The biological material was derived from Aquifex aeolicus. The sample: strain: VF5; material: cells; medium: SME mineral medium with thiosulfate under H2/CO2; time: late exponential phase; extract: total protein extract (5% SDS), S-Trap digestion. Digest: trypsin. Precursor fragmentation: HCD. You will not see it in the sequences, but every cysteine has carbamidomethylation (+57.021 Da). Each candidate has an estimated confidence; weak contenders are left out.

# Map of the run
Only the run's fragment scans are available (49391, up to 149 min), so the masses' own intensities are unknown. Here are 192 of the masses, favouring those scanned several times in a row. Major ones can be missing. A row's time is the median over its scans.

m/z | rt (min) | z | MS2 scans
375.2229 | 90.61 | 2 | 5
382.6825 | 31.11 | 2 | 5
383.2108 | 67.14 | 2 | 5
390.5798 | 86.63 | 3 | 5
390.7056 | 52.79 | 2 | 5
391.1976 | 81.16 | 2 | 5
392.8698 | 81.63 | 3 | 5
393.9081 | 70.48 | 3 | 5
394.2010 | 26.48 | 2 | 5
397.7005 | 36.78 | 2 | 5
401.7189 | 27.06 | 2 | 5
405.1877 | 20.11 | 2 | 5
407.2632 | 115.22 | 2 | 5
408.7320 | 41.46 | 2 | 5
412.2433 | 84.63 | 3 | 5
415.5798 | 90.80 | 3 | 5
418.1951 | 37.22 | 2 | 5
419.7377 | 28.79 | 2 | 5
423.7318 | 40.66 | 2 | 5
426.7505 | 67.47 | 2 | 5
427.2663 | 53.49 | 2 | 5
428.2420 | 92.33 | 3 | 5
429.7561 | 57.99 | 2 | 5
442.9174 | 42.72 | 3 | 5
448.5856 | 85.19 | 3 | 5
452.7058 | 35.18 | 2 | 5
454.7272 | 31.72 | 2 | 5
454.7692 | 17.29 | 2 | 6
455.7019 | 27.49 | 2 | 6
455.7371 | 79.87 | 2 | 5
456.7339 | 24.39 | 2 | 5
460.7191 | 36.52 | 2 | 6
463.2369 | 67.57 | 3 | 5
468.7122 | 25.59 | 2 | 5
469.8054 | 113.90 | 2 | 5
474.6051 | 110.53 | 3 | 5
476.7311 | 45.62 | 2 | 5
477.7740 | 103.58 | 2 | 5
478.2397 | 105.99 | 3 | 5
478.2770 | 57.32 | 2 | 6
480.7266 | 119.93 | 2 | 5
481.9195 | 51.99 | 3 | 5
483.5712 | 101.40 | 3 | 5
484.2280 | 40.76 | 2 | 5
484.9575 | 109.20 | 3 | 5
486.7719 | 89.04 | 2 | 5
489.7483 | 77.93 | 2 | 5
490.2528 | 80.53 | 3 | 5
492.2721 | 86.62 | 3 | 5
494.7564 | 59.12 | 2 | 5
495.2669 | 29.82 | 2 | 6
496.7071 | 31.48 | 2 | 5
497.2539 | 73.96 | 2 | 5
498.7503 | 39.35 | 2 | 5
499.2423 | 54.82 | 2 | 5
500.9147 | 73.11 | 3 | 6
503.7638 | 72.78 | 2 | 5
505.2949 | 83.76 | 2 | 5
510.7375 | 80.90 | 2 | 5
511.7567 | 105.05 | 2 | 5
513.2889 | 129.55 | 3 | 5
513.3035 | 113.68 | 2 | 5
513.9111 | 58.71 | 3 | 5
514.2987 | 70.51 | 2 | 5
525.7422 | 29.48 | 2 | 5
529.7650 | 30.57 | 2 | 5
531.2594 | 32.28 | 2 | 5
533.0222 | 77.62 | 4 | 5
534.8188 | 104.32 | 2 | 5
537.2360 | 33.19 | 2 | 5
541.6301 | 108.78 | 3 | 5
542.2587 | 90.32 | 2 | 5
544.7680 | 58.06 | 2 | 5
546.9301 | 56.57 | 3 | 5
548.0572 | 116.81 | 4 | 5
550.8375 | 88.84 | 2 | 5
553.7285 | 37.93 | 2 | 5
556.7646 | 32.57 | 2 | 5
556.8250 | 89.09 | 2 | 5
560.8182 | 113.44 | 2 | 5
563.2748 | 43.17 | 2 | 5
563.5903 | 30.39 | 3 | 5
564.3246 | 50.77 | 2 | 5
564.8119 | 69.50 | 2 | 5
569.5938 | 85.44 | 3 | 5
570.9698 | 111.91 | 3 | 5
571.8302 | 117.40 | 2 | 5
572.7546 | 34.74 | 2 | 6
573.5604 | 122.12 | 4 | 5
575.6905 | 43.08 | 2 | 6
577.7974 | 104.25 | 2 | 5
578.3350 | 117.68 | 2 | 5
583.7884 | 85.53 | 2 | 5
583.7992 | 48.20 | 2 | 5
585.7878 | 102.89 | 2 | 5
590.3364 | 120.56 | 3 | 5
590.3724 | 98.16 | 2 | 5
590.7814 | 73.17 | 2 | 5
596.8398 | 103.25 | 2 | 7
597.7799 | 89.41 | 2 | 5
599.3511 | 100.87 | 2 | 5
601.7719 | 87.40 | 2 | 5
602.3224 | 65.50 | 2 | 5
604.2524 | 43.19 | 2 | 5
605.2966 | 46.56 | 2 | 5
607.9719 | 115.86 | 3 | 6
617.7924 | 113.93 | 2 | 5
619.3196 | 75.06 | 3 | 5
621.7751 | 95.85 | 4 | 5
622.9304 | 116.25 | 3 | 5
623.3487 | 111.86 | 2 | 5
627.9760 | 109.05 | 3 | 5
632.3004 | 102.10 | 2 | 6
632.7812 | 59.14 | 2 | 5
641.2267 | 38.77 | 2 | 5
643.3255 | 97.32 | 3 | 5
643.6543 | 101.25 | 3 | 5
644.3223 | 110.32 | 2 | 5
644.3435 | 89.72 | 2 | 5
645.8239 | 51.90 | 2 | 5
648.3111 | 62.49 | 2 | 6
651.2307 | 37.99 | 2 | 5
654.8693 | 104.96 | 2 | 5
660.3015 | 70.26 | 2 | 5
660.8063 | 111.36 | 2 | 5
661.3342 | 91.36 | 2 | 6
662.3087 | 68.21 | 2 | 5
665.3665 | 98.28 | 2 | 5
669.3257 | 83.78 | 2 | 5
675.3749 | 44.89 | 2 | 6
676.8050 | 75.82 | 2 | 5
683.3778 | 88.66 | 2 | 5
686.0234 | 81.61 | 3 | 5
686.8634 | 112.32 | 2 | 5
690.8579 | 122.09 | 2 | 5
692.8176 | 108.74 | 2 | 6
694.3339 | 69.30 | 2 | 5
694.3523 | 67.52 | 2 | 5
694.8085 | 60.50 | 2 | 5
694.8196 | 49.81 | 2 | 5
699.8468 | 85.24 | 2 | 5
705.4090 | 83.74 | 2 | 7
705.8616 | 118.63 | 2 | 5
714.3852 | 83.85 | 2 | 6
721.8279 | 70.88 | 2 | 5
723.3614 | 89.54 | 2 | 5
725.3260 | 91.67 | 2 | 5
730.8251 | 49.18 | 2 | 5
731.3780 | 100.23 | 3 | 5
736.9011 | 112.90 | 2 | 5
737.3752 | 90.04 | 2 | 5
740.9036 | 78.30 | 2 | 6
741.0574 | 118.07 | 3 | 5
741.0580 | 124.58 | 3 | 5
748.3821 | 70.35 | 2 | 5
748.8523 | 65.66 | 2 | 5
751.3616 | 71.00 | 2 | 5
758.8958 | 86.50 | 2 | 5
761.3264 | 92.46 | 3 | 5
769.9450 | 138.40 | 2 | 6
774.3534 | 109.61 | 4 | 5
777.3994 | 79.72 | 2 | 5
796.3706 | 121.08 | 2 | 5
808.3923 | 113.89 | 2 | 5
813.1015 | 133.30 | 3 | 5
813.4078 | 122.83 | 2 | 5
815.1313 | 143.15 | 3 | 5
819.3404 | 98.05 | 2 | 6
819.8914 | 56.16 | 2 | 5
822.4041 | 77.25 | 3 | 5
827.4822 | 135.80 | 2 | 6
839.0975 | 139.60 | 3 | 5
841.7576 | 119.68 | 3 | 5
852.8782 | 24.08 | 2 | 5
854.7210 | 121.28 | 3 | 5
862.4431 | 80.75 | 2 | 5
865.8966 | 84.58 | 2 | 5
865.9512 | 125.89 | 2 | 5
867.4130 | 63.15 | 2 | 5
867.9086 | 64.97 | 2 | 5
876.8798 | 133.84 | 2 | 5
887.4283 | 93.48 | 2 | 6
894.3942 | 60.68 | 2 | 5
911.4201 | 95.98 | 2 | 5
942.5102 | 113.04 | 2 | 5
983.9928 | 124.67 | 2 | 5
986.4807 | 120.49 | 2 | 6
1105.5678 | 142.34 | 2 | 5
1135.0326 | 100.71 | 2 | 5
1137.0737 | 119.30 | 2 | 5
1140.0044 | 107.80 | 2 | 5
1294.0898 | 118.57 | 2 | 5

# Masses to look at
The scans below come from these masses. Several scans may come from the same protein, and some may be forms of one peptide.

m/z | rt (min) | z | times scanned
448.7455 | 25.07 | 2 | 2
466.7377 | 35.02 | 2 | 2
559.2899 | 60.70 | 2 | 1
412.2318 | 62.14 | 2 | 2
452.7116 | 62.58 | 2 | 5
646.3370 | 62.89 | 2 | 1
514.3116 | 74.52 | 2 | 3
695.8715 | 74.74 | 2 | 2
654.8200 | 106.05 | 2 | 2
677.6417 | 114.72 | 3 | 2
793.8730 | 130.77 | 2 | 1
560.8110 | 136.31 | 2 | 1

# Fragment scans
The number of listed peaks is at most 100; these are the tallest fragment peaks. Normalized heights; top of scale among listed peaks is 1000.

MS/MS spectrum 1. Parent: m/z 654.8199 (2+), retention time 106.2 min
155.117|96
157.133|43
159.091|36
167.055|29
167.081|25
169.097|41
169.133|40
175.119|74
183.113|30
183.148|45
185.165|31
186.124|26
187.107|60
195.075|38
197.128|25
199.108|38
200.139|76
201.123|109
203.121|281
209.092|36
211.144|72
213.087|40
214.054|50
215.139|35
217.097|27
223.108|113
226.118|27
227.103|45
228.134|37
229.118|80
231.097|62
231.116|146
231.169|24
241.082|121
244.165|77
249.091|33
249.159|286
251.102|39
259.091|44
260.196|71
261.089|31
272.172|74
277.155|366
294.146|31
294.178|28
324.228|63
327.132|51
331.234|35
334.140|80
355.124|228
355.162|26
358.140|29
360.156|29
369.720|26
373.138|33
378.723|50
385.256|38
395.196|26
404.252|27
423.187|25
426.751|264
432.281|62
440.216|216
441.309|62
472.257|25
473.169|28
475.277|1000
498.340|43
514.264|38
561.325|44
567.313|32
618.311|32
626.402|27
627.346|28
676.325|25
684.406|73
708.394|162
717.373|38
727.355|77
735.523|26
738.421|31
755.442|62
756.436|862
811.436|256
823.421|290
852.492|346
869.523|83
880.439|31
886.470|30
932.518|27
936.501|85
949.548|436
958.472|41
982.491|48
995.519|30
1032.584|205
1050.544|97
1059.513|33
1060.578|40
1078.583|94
Leading candidate: EENLDFETALK 0.90
From: Homoserine dehydrogenase (thrA, O67677)
Ions assigned:
m/z 231.097: a2+
m/z 241.082: b2-H2O+
m/z 259.091: b2+
m/z 260.196: y2+
m/z 331.234: y3+
m/z 355.124: b3-H2O+
m/z 373.138: b3+
m/z 432.281: y4+
m/z 561.325: y5+
m/z 708.394: y6+
m/z 823.421: y7+
m/z 936.501: y8+
m/z 1050.544: y9+

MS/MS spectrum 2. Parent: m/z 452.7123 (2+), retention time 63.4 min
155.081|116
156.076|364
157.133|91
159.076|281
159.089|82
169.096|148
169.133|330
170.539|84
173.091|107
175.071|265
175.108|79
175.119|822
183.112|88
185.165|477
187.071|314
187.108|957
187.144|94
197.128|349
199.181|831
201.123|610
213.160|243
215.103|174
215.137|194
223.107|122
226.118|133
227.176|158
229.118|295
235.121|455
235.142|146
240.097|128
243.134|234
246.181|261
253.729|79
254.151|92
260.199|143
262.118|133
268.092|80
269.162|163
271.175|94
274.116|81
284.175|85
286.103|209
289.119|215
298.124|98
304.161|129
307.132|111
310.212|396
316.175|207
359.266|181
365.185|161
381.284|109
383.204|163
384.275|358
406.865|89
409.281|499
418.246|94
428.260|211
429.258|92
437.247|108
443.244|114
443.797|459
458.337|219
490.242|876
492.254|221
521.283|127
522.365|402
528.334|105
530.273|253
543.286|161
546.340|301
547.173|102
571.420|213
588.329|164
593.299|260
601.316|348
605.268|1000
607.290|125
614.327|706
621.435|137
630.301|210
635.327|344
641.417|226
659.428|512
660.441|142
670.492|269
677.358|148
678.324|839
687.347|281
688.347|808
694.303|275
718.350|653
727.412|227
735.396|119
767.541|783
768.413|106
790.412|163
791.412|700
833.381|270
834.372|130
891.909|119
Leading candidate: ADIDWER 0.99
From: Homoserine dehydrogenase (thrA, O67677)
Ions assigned:
m/z 159.076: a2+
m/z 159.089: immonium W
m/z 175.119: y1+
m/z 187.071: b2+
m/z 304.161: y2+
m/z 490.242: y3+
m/z 605.268: y4+
m/z 718.350: y5+
m/z 833.381: y6+

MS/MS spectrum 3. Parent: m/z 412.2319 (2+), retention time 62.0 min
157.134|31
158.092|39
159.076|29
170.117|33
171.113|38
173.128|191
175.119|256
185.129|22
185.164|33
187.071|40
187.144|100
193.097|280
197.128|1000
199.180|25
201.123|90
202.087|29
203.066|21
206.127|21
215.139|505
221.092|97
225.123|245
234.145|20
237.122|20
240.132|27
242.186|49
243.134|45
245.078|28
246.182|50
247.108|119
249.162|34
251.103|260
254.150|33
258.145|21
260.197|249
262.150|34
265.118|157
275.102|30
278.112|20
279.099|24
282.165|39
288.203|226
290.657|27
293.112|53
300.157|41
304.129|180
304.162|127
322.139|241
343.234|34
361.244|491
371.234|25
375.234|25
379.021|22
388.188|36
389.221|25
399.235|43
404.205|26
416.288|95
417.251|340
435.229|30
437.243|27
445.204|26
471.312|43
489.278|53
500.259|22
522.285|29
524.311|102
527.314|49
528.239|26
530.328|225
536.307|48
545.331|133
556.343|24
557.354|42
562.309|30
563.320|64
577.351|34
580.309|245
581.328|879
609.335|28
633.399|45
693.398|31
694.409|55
Leading candidate: ELGYTLK 0.98
From: Homoserine dehydrogenase (thrA, O67677)
Ions assigned:
m/z 215.139: a2+
m/z 225.123: b2-H2O+
m/z 242.186: y2-H2O+
m/z 243.134: b2+
m/z 260.197: y2+
m/z 282.165: y5-H2O++
m/z 300.157: b3+
m/z 304.129: int(GYT-H2O)
m/z 322.139: int(GYT)
m/z 343.234: y3-H2O+
m/z 361.244: y3+
m/z 445.204: b4-H2O+
m/z 524.311: y4+
m/z 563.320: y5-H2O+
m/z 581.328: y5+
m/z 694.409: y6+

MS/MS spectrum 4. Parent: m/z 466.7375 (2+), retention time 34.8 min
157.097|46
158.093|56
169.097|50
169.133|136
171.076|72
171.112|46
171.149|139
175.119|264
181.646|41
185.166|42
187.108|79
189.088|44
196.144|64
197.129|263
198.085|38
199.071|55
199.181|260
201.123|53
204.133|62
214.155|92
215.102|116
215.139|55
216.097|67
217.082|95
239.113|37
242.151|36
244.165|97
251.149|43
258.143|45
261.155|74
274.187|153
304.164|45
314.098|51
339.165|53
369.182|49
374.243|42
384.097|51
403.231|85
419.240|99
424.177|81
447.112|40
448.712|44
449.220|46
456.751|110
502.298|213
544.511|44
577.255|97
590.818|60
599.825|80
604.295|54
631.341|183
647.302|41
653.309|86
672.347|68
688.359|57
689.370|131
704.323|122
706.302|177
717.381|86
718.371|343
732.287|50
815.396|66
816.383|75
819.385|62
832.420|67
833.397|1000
Leading candidate: VDSEVEVR 0.99
From: Homoserine dehydrogenase (thrA, O67677)
Ions assigned:
m/z 158.093: y1-NH3+
m/z 175.119: y1+
m/z 187.108: a2+
m/z 215.102: b2+
m/z 274.187: y2+
m/z 403.231: y3+
m/z 502.298: y4+
m/z 631.341: y5+
m/z 718.371: y6+
m/z 815.396: y7-H2O+
m/z 833.397: y7+

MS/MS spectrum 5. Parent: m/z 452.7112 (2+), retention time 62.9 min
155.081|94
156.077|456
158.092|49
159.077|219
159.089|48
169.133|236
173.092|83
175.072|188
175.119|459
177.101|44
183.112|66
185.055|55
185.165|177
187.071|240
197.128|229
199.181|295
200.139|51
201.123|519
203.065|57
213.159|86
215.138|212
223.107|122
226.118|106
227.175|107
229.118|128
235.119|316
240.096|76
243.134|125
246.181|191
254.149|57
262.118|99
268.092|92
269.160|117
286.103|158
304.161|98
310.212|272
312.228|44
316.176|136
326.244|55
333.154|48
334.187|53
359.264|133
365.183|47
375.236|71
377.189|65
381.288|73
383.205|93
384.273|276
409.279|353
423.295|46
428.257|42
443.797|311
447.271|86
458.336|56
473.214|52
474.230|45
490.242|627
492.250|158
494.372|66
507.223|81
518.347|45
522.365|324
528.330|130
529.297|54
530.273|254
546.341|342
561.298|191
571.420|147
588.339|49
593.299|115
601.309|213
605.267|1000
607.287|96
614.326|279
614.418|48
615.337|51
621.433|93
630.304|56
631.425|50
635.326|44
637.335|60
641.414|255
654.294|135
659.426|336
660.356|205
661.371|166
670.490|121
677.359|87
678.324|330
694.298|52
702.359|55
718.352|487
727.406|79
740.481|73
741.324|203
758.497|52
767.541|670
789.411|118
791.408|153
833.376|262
The same precursor as scan 2 and at about the same time. Recurring here: scan 2's b2+, y1+, y2+, y3+, y4+, y5+ and y6+.
Leading candidate: ADIDWER 0.99
From: Homoserine dehydrogenase (thrA, O67677)
Ions assigned:
m/z 158.092: y1-NH3+
m/z 159.077: a2+
m/z 159.089: immonium W
m/z 175.119: y1+
m/z 187.071: b2+
m/z 304.161: y2+
m/z 473.214: y3-NH3+
m/z 490.242: y3+
m/z 605.267: y4+
m/z 718.352: y5+
m/z 833.376: y6+

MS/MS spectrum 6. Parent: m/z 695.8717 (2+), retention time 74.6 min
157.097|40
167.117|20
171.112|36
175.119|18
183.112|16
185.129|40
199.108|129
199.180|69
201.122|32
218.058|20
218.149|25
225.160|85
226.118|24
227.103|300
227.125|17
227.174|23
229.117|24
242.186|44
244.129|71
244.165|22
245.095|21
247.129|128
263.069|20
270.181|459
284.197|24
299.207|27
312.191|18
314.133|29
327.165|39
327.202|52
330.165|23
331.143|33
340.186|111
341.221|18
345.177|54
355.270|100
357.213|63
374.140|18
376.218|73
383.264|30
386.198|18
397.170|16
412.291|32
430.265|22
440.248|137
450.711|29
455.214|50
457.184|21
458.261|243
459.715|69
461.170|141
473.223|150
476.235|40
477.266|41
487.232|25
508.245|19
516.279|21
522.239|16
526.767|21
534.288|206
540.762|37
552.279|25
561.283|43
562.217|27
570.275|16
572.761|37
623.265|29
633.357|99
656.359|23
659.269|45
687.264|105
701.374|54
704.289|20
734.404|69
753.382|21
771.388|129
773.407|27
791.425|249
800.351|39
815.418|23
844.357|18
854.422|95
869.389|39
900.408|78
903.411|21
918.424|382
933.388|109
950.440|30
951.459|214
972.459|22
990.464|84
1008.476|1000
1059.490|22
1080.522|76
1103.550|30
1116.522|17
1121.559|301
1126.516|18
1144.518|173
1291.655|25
Leading candidate: VGIIGCGTVGTGTAK 0.99
From: Homoserine dehydrogenase (thrA, O67677)
Ions assigned:
m/z 157.097: b2+
m/z 171.112: int(GI)
m/z 199.180: int(II-CO)
m/z 201.122: y2-NH3+
m/z 218.058: int(GC)
m/z 218.149: y2+
m/z 227.174: int(II)
m/z 242.186: a3+
m/z 270.181: b3+
m/z 284.197: int(GII)
m/z 331.143: int(IGC)
m/z 355.270: a4+
m/z 376.218: y4+
m/z 383.264: b4+
m/z 476.235: y10++
m/z 477.266: y5+
m/z 516.279: y6-H2O+
m/z 534.288: y6+
m/z 552.279: y12-H2O++
m/z 561.283: y12++
m/z 633.357: y7+
m/z 734.404: y8+
m/z 773.407: y9-H2O+
m/z 791.425: y9+
m/z 951.459: y10+
m/z 990.464: y11-H2O+
m/z 1008.476: y11+
m/z 1103.550: y12-H2O+
m/z 1121.559: y12+
m/z 1291.655: y14+
Another precursor seems to contribute: KDITPTDM[+15.9949]PELD (2+), giving b2+ 244.129, y2+ 247.129, b3+ 357.213, b4+ 458.261, y4+ 473.223, b6+ 656.359, b7+ 771.388, b8+ 918.424, y8+ 933.388, b10+ 1144.518

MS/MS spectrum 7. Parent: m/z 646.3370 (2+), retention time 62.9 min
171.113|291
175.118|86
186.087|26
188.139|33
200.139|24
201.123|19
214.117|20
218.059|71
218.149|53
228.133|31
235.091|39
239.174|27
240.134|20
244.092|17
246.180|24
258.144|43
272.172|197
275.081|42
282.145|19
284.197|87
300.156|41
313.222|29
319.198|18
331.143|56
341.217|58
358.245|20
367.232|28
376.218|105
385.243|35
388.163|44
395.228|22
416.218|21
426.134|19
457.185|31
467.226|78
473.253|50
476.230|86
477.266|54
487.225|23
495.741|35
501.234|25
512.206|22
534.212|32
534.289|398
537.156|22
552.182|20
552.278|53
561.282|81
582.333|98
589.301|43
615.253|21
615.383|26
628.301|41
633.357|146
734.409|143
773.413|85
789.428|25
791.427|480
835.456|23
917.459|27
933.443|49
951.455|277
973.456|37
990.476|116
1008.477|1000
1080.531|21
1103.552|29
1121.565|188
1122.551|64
Compared with scan 6, the neutral mass is about 99.07 Da lighter. Recurring here: that scan's y7+, y8+, y9+, y10+, y10++, y11+, y12+ and y12++. Moved by the same mass: scan 6's b3+ to 171.113 (b2+ here), b4+ to 284.197 (b3+ here).
Leading candidate: GIIGCGTVGTGTAK 0.99
From: Homoserine dehydrogenase (thrA, O67677)
Ions assigned:
m/z 171.113: b2+
m/z 200.139: y2-H2O+
m/z 201.123: y2-NH3+
m/z 218.059: int(GC)
m/z 218.149: y2+
m/z 240.134: int(GTV-H2O)
m/z 258.144: int(GTV)
m/z 275.081: int(GCG)
m/z 284.197: b3+
m/z 313.222: a4+
m/z 319.198: y3+
m/z 331.143: int(IGC)
m/z 341.217: b4+
m/z 376.218: y4+
m/z 388.163: int(IGCG)
m/z 467.226: y10-H2O++
m/z 476.230: y10++
m/z 477.266: y5+
m/z 495.741: y11-H2O++
m/z 534.289: y6+
m/z 552.278: y12-H2O++
m/z 561.282: y12++
m/z 633.357: y7+
m/z 734.409: y8+
m/z 773.413: y9-H2O+
m/z 791.427: y9+
m/z 933.443: y10-H2O+
m/z 951.455: y10+
m/z 990.476: y11-H2O+
m/z 1008.477: y11+
m/z 1103.552: y12-H2O+
m/z 1121.565: y12+

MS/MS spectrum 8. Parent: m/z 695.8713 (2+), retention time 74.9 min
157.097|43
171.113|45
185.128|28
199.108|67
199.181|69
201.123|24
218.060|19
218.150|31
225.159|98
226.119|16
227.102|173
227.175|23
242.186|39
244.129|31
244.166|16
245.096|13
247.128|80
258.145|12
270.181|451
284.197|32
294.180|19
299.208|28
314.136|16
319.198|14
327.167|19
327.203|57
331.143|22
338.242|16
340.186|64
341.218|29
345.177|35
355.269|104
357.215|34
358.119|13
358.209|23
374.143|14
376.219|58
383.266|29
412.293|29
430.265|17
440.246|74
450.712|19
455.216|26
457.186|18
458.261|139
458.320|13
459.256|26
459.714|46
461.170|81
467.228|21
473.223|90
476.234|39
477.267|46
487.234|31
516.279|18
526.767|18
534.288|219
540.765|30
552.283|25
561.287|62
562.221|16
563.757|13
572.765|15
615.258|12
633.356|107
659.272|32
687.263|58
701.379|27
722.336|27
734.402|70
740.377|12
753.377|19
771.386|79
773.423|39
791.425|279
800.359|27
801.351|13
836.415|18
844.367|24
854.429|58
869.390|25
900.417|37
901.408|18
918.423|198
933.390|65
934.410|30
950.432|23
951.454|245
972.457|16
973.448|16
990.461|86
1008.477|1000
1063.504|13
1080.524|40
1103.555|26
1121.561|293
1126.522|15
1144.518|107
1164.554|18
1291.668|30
The same precursor as scan 6 and at about the same time. The peaks in common include scan 6's y8+, y9+, y10+, y10++, y11+, y12+, y12++ and y14+.
Leading candidate: VGIIGCGTVGTGTAK 0.99
From: Homoserine dehydrogenase (thrA, O67677)
Ions assigned:
m/z 157.097: b2+
m/z 171.113: int(GI)
m/z 199.181: int(II-CO)
m/z 201.123: y2-NH3+
m/z 218.060: int(GC)
m/z 218.150: y2+
m/z 227.175: int(II)
m/z 242.186: a3+
m/z 258.145: int(GTV)
m/z 270.181: b3+
m/z 284.197: int(GII)
m/z 319.198: y3+
m/z 331.143: int(IGC)
m/z 341.218: int(GIIG)
m/z 355.269: a4+
m/z 358.209: y4-H2O+
m/z 376.219: y4+
m/z 383.266: b4+
m/z 459.256: y5-H2O+
m/z 467.228: y10-H2O++
m/z 476.234: y10++
m/z 477.267: y5+
m/z 516.279: y6-H2O+
m/z 534.288: y6+
m/z 552.283: y12-H2O++
m/z 561.287: y12++
m/z 633.356: y7+
m/z 734.402: y8+
m/z 740.377: b8-H2O+
m/z 791.425: y9+
m/z 951.454: y10+
m/z 990.461: y11-H2O+
m/z 1008.477: y11+
m/z 1103.555: y12-H2O+
m/z 1121.561: y12+
m/z 1291.668: y14+
Another precursor seems to contribute: KDITPTDM[+15.9949]PELD (2+), giving b2+ 244.129, y2+ 247.128, b3+ 357.215, b4+ 458.261, y4+ 473.223, b7+ 771.386, b8+ 918.423, y8+ 933.390, b10+ 1144.518

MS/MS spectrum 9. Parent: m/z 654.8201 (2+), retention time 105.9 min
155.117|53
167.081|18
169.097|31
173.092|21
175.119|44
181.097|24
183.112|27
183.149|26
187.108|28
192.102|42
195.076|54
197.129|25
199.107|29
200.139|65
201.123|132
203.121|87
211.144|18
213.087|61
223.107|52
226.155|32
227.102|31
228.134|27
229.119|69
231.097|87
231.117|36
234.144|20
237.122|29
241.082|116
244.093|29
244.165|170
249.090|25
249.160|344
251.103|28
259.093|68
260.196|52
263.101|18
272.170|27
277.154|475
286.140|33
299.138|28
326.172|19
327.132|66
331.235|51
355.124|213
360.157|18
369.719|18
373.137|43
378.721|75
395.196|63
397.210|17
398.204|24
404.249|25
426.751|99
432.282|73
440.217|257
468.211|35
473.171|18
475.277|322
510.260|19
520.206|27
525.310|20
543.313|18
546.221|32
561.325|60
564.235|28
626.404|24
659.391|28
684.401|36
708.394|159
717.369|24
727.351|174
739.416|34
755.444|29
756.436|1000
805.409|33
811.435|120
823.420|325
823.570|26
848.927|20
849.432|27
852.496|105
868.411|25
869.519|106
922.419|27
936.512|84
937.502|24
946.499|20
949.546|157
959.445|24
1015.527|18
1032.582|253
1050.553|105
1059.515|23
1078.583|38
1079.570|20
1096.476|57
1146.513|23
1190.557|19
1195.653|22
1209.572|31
Same precursor as scan 1 and at about the same time. Shared peaks include scan 1's y2+, y3+, y4+, y5+, y6+, y7+, y8+ and y9+.
Leading candidate: EENLDFETALK 0.99
From: Homoserine dehydrogenase (thrA, O67677)
Ions assigned:
m/z 231.097: a2+
m/z 241.082: b2-H2O+
m/z 259.093: b2+
m/z 260.196: y2+
m/z 331.235: y3+
m/z 355.124: b3-H2O+
m/z 373.137: b3+
m/z 432.282: y4+
m/z 468.211: b4-H2O+
m/z 543.313: y5-H2O+
m/z 561.325: y5+
m/z 708.394: y6+
m/z 805.409: y7-H2O+
m/z 823.420: y7+
m/z 936.512: y8+
m/z 1050.553: y9+

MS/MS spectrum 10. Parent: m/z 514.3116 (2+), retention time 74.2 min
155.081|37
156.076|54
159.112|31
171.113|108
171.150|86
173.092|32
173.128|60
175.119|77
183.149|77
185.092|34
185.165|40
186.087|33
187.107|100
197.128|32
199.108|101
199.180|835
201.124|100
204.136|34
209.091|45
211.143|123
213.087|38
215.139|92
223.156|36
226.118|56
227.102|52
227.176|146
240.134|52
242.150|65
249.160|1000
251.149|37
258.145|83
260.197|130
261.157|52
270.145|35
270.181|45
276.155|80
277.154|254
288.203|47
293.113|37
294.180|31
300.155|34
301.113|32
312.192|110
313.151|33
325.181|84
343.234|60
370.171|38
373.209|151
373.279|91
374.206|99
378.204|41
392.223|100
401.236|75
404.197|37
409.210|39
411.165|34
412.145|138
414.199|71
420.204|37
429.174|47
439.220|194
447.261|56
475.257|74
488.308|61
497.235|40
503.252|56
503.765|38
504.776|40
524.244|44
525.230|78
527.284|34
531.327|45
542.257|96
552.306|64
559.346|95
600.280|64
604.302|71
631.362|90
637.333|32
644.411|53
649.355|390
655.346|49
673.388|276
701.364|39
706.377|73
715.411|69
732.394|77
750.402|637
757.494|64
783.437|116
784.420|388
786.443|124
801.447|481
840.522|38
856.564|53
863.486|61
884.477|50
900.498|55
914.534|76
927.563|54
Leading candidate: LIQNADLIK 0.99
From: Homoserine dehydrogenase (thrA, O67677)
Ions assigned:
m/z 199.180: a2+
m/z 227.176: b2+
m/z 260.197: y2+
m/z 300.155: int(ADL)
m/z 301.113: int(NAD)
m/z 373.279: y3+
m/z 392.223: y7-H2O++
m/z 414.199: int(NADL)
m/z 429.174: int(QNAD)
m/z 488.308: y4+
m/z 559.346: y5+
m/z 637.333: b6-H2O+
m/z 655.346: b6+
m/z 673.388: y6+
m/z 783.437: y7-H2O+
m/z 784.420: y7-NH3+
m/z 801.447: y7+
m/z 914.534: y8+

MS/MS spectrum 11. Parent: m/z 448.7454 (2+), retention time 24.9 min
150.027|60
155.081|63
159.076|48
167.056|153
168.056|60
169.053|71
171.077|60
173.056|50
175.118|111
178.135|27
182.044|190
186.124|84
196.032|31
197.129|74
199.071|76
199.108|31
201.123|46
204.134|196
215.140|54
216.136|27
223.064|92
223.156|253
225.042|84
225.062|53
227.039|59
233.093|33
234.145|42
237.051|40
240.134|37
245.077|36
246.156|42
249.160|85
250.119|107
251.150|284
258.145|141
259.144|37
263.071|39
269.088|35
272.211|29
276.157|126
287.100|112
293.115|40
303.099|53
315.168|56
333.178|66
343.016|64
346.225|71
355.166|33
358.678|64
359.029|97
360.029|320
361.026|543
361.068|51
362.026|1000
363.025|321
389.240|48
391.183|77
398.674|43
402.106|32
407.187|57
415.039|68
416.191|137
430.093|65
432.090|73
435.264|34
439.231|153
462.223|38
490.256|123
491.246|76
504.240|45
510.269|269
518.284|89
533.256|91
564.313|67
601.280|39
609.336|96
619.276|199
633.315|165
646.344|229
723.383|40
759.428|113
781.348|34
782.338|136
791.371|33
Leading candidate: HLLAEEGK 0.99
From: Homoserine dehydrogenase (thrA, O67677)
Ions assigned:
m/z 186.124: y2-H2O+
m/z 204.134: y2+
m/z 223.156: a2+
m/z 251.150: b2+
m/z 315.168: y3-H2O+
m/z 333.178: y3+
m/z 346.225: b3-H2O+
m/z 435.264: b4+
m/z 462.223: y4+
m/z 533.256: y5+
m/z 564.313: b5+
m/z 646.344: y6+
m/z 759.428: y7+

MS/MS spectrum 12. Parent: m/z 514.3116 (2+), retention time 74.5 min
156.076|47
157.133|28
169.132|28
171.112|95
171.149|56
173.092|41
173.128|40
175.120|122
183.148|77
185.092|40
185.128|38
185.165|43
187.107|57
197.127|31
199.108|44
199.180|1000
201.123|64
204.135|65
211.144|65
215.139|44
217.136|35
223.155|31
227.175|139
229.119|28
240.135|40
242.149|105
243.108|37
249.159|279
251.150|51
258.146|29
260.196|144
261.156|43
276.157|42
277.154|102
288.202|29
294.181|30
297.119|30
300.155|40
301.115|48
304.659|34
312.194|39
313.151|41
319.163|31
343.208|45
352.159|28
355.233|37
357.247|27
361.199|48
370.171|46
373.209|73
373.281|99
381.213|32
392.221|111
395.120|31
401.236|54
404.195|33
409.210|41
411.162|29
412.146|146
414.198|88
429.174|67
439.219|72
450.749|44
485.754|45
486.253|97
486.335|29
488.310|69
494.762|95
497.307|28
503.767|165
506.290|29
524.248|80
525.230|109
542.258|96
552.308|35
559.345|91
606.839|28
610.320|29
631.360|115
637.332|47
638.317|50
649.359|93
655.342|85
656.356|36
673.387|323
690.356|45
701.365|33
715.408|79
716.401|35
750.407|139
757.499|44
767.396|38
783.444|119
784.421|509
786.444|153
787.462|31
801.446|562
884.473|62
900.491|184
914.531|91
The same precursor as scan 10 and at about the same time. The peaks in common include that scan's b6+, y2+, y3+, y4+, y5+, y6+, y7+ and y8+.
Leading candidate: LIQNADLIK 0.99
From: Homoserine dehydrogenase (thrA, O67677)
Ions assigned:
m/z 199.180: a2+
m/z 201.123: int(DL-CO)
m/z 227.175: b2+
m/z 229.119: int(DL)
m/z 242.149: int(IQ)
m/z 243.108: int(QN)
m/z 260.196: y2+
m/z 300.155: int(ADL)
m/z 301.115: int(NAD)
m/z 355.233: b3+
m/z 373.281: y3+
m/z 392.221: y7-H2O++
m/z 414.198: int(NADL)
m/z 429.174: int(QNAD)
m/z 488.310: y4+
m/z 559.345: y5+
m/z 637.332: b6-H2O+
m/z 638.317: b6-NH3+
m/z 655.342: b6+
m/z 656.356: y6-NH3+
m/z 673.387: y6+
m/z 750.407: b7-H2O+
m/z 784.421: y7-NH3+
m/z 801.446: y7+
m/z 914.531: y8+

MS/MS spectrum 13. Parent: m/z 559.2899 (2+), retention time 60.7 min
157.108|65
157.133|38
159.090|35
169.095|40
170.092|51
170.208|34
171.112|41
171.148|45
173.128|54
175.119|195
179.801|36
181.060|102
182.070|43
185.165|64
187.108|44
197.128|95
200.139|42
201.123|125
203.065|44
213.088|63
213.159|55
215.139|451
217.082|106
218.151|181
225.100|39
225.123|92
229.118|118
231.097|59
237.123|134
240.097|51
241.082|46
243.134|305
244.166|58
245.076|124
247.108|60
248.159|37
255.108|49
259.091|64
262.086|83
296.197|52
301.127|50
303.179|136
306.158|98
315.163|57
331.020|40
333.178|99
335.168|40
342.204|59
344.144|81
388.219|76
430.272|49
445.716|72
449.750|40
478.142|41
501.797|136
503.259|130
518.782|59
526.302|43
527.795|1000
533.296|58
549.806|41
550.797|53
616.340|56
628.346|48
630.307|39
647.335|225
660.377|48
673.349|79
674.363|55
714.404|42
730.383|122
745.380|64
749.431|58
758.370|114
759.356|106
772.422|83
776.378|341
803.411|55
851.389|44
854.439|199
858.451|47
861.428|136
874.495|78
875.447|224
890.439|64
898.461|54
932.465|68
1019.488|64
Leading candidate: ELVENSLDAK 0.99
From: DNA mismatch repair protein MutL (mutL, O67518)
Ions assigned:
m/z 200.139: y2-H2O+
m/z 201.123: y2-NH3+
m/z 215.139: a2+
m/z 218.151: y2+
m/z 225.123: b2-H2O+
m/z 243.134: b2+
m/z 315.163: y3-H2O+
m/z 333.178: y3+
m/z 342.204: b3+
m/z 533.296: y5+
m/z 630.307: y6-NH3+
m/z 647.335: y6+
m/z 758.370: y7-H2O+
m/z 759.356: y7-NH3+
m/z 776.378: y7+
m/z 875.447: y8+

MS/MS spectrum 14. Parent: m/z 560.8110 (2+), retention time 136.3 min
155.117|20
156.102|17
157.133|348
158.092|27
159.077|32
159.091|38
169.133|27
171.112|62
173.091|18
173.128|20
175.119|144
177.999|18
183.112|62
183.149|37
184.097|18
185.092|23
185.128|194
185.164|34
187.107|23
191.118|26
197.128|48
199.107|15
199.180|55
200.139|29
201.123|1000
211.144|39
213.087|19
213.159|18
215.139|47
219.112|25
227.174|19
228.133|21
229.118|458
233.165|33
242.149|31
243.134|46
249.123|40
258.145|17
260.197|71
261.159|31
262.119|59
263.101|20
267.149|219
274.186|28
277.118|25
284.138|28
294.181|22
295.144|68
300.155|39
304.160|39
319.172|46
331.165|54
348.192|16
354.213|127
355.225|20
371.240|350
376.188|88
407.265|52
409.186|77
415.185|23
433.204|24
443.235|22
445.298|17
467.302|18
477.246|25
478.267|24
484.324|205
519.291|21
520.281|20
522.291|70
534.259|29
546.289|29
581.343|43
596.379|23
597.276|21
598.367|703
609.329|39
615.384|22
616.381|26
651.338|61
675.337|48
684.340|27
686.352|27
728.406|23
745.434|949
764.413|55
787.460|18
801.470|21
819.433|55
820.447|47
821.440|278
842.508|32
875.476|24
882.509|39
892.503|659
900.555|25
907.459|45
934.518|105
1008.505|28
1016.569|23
Leading candidate: DLFFNLPVR 0.99
From: DNA mismatch repair protein MutL (mutL, O67518)
Ions assigned:
m/z 158.092: y1-NH3+
m/z 169.133: int(PV-CO)
m/z 175.119: y1+
m/z 183.149: int(LP-CO)
m/z 197.128: int(PV)
m/z 200.139: int(NL-CO)
m/z 201.123: a2+
m/z 211.144: int(LP)
m/z 228.133: int(NL)
m/z 229.118: b2+
m/z 233.165: int(LF-CO)
m/z 261.159: int(LF)
m/z 262.119: int(FN)
m/z 267.149: int(FF-CO)
m/z 274.186: y2+
m/z 295.144: int(FF)
m/z 348.192: a3+
m/z 354.213: y3-NH3+
m/z 371.240: y3+
m/z 376.188: b3+
m/z 409.186: int(FFN)
m/z 467.302: y4-NH3+
m/z 484.324: y4+
m/z 581.343: y5-NH3+
m/z 598.367: y5+
m/z 728.406: y6-NH3+
m/z 745.434: y6+
m/z 875.476: y7-NH3+
m/z 892.503: y7+
Another precursor seems to contribute: ALIGIEDFLK (2+), giving b2+ 185.128, y2+ 260.197, y3+ 407.265, y4+ 522.291, y5+ 651.338, y6+ 764.413, y7+ 821.440, y8+ 934.518

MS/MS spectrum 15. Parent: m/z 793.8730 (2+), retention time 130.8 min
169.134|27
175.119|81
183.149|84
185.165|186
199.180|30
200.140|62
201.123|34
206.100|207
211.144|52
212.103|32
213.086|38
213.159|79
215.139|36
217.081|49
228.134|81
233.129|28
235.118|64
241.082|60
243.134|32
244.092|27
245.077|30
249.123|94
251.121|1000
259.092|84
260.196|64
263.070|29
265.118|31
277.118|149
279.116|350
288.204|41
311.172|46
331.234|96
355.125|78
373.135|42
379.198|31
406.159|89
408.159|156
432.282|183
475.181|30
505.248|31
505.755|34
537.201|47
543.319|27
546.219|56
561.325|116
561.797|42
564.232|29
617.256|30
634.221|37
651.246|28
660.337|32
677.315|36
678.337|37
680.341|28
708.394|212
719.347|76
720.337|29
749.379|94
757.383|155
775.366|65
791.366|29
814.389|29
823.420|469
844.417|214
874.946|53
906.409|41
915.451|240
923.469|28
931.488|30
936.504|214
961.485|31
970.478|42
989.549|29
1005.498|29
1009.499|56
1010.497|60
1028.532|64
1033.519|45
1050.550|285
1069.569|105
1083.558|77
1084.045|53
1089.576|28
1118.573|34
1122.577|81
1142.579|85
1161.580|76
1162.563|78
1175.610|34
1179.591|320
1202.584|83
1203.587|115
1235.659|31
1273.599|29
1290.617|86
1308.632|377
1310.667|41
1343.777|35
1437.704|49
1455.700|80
Against scan 9, this peptide measures about 278.11 Da heavier. Recurring here: that scan's y2+, y3+, y4+, y5+, y6+, y7+, y8+ and y9+. Shifted by that mass: that scan's b2+ to 537.201 (b4+ here), b3+ to 651.246 (b5+ here).
Leading candidate: MFEENLDFETALK 0.99
From: Homoserine dehydrogenase (thrA, O67677)
Ions assigned:
m/z 200.140: int(NL-CO)
m/z 228.134: int(NL)
m/z 241.082: int(EE-H2O)
m/z 244.092: int(EN)
m/z 249.123: int(FE-CO)
m/z 251.121: a2+
m/z 259.092: int(EE)
m/z 260.196: y2+
m/z 277.118: int(FE)
m/z 279.116: b2+
m/z 331.234: y3+
m/z 355.125: int(EEN-H2O)
m/z 373.135: int(EEN)
m/z 406.159: int(FEE)
m/z 408.159: b3+
m/z 432.282: y4+
m/z 537.201: b4+
m/z 543.319: y5-H2O+
m/z 561.325: y5+
m/z 634.221: b5-NH3+
m/z 651.246: b5+
m/z 708.394: y6+
m/z 719.347: y12-H2O++
m/z 823.420: y7+
m/z 936.504: y8+
m/z 1033.519: y9-NH3+
m/z 1050.550: y9+
m/z 1161.580: y10-H2O+
m/z 1162.563: y10-NH3+
m/z 1179.591: y10+
m/z 1290.617: y11-H2O+
m/z 1308.632: y11+
m/z 1455.700: y12+
Another precursor seems to contribute: NPVMVHAPYLLNLASPNEELR (3+), giving y1+ 175.119, b2+ 212.103, y2+ 288.204, b3+ 311.172, b6+ 678.337, b7+ 749.379, y6+ 757.383, y7+ 844.417, y8+ 915.451, b9+ 1009.499, y9+ 1028.532, b10+ 1122.577, y10+ 1142.579, b11+ 1235.659

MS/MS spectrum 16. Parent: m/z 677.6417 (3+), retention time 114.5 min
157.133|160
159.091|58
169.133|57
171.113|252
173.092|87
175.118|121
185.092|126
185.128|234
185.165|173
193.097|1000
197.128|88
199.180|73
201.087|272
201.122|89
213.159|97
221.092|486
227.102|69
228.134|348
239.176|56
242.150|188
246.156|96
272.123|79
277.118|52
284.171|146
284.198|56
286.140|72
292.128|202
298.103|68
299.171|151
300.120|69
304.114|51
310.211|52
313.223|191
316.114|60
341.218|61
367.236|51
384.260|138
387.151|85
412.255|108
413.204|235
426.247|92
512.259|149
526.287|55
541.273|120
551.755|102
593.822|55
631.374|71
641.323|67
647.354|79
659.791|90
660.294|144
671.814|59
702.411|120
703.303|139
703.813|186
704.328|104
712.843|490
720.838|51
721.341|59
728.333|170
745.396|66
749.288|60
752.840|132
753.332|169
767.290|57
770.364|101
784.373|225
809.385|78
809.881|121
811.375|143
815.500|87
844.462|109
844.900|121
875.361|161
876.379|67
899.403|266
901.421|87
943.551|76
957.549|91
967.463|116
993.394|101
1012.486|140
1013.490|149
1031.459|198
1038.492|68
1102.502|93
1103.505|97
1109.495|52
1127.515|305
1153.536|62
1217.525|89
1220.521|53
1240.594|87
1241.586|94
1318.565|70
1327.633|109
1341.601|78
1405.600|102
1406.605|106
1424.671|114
Leading candidate: GYAEADPSLDIDGWDAAHK 0.99
From: Homoserine dehydrogenase (thrA, O67677)
Ions assigned:
m/z 159.091: immonium W
m/z 193.097: a2+
m/z 221.092: b2+
m/z 272.123: int(AEA)
m/z 284.171: y2+
m/z 286.140: int(IDG)
m/z 292.128: b3+
m/z 298.103: int(EAD-H2O)
m/z 300.120: int(DPS)
m/z 316.114: int(EAD)
m/z 387.151: int(AEAD)
m/z 413.204: int(DPSL)
m/z 426.247: y4+
m/z 526.287: int(PSLDI)
m/z 541.273: y5+
m/z 704.328: y13-NH3++
m/z 712.843: y13++
m/z 770.364: y14++
m/z 784.373: y7+
m/z 899.403: y8+
m/z 1012.486: y9+
m/z 1013.490: y9+ 13C
m/z 1109.495: y10-H2O+
m/z 1127.515: y10+
m/z 1240.594: y11+
m/z 1327.633: y12+
m/z 1424.671: y13+
Another precursor seems to contribute: GLGIAIVSTDAGVM[+15.9949]TDHEAR (3+), giving b2+ 171.113, y1+ 175.118, b3+ 228.134, y2+ 246.156, b4+ 341.218, b5+ 412.255, y4+ 512.259, y6+ 728.333, y9+ 1031.459, y10+ 1102.502, y11+ 1217.525, y12+ 1318.565, y13+ 1405.600

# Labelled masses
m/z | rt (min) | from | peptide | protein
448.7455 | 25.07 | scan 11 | HLLAEEGK | thrA
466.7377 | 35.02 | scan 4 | VDSEVEVR | thrA
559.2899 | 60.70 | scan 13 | ELVENSLDAK | mutL
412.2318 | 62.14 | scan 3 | ELGYTLK | thrA
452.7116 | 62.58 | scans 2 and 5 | ADIDWER | thrA
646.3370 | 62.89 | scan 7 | GIIGCGTVGTGTAK | thrA
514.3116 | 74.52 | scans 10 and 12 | LIQNADLIK | thrA
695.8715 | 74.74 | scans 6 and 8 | VGIIGCGTVGTGTAK | thrA
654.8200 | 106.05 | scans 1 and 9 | EENLDFETALK | thrA
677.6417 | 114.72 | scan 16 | GYAEADPSLDIDGWDAAHK | thrA
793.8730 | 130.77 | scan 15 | MFEENLDFETALK | thrA
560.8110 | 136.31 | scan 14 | DLFFNLPVR | mutL

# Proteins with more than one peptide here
- Scans 1, 2, 3, 4, 5, 6, 7, 8, 9, 10, 11, 12, 15 and 16: 10 peptides of Homoserine dehydrogenase (thrA, O67677). These scans cover residues 6-20, 22-30, 43-49, 104-111, 167-179, 185-203, 239-245 and 253-260 of its 435 residues.
- Scans 13 and 14: 2 peptides of DNA mismatch repair protein MutL (mutL, O67518). These scans cover residues 29-38 and 148-156 of its 425 residues.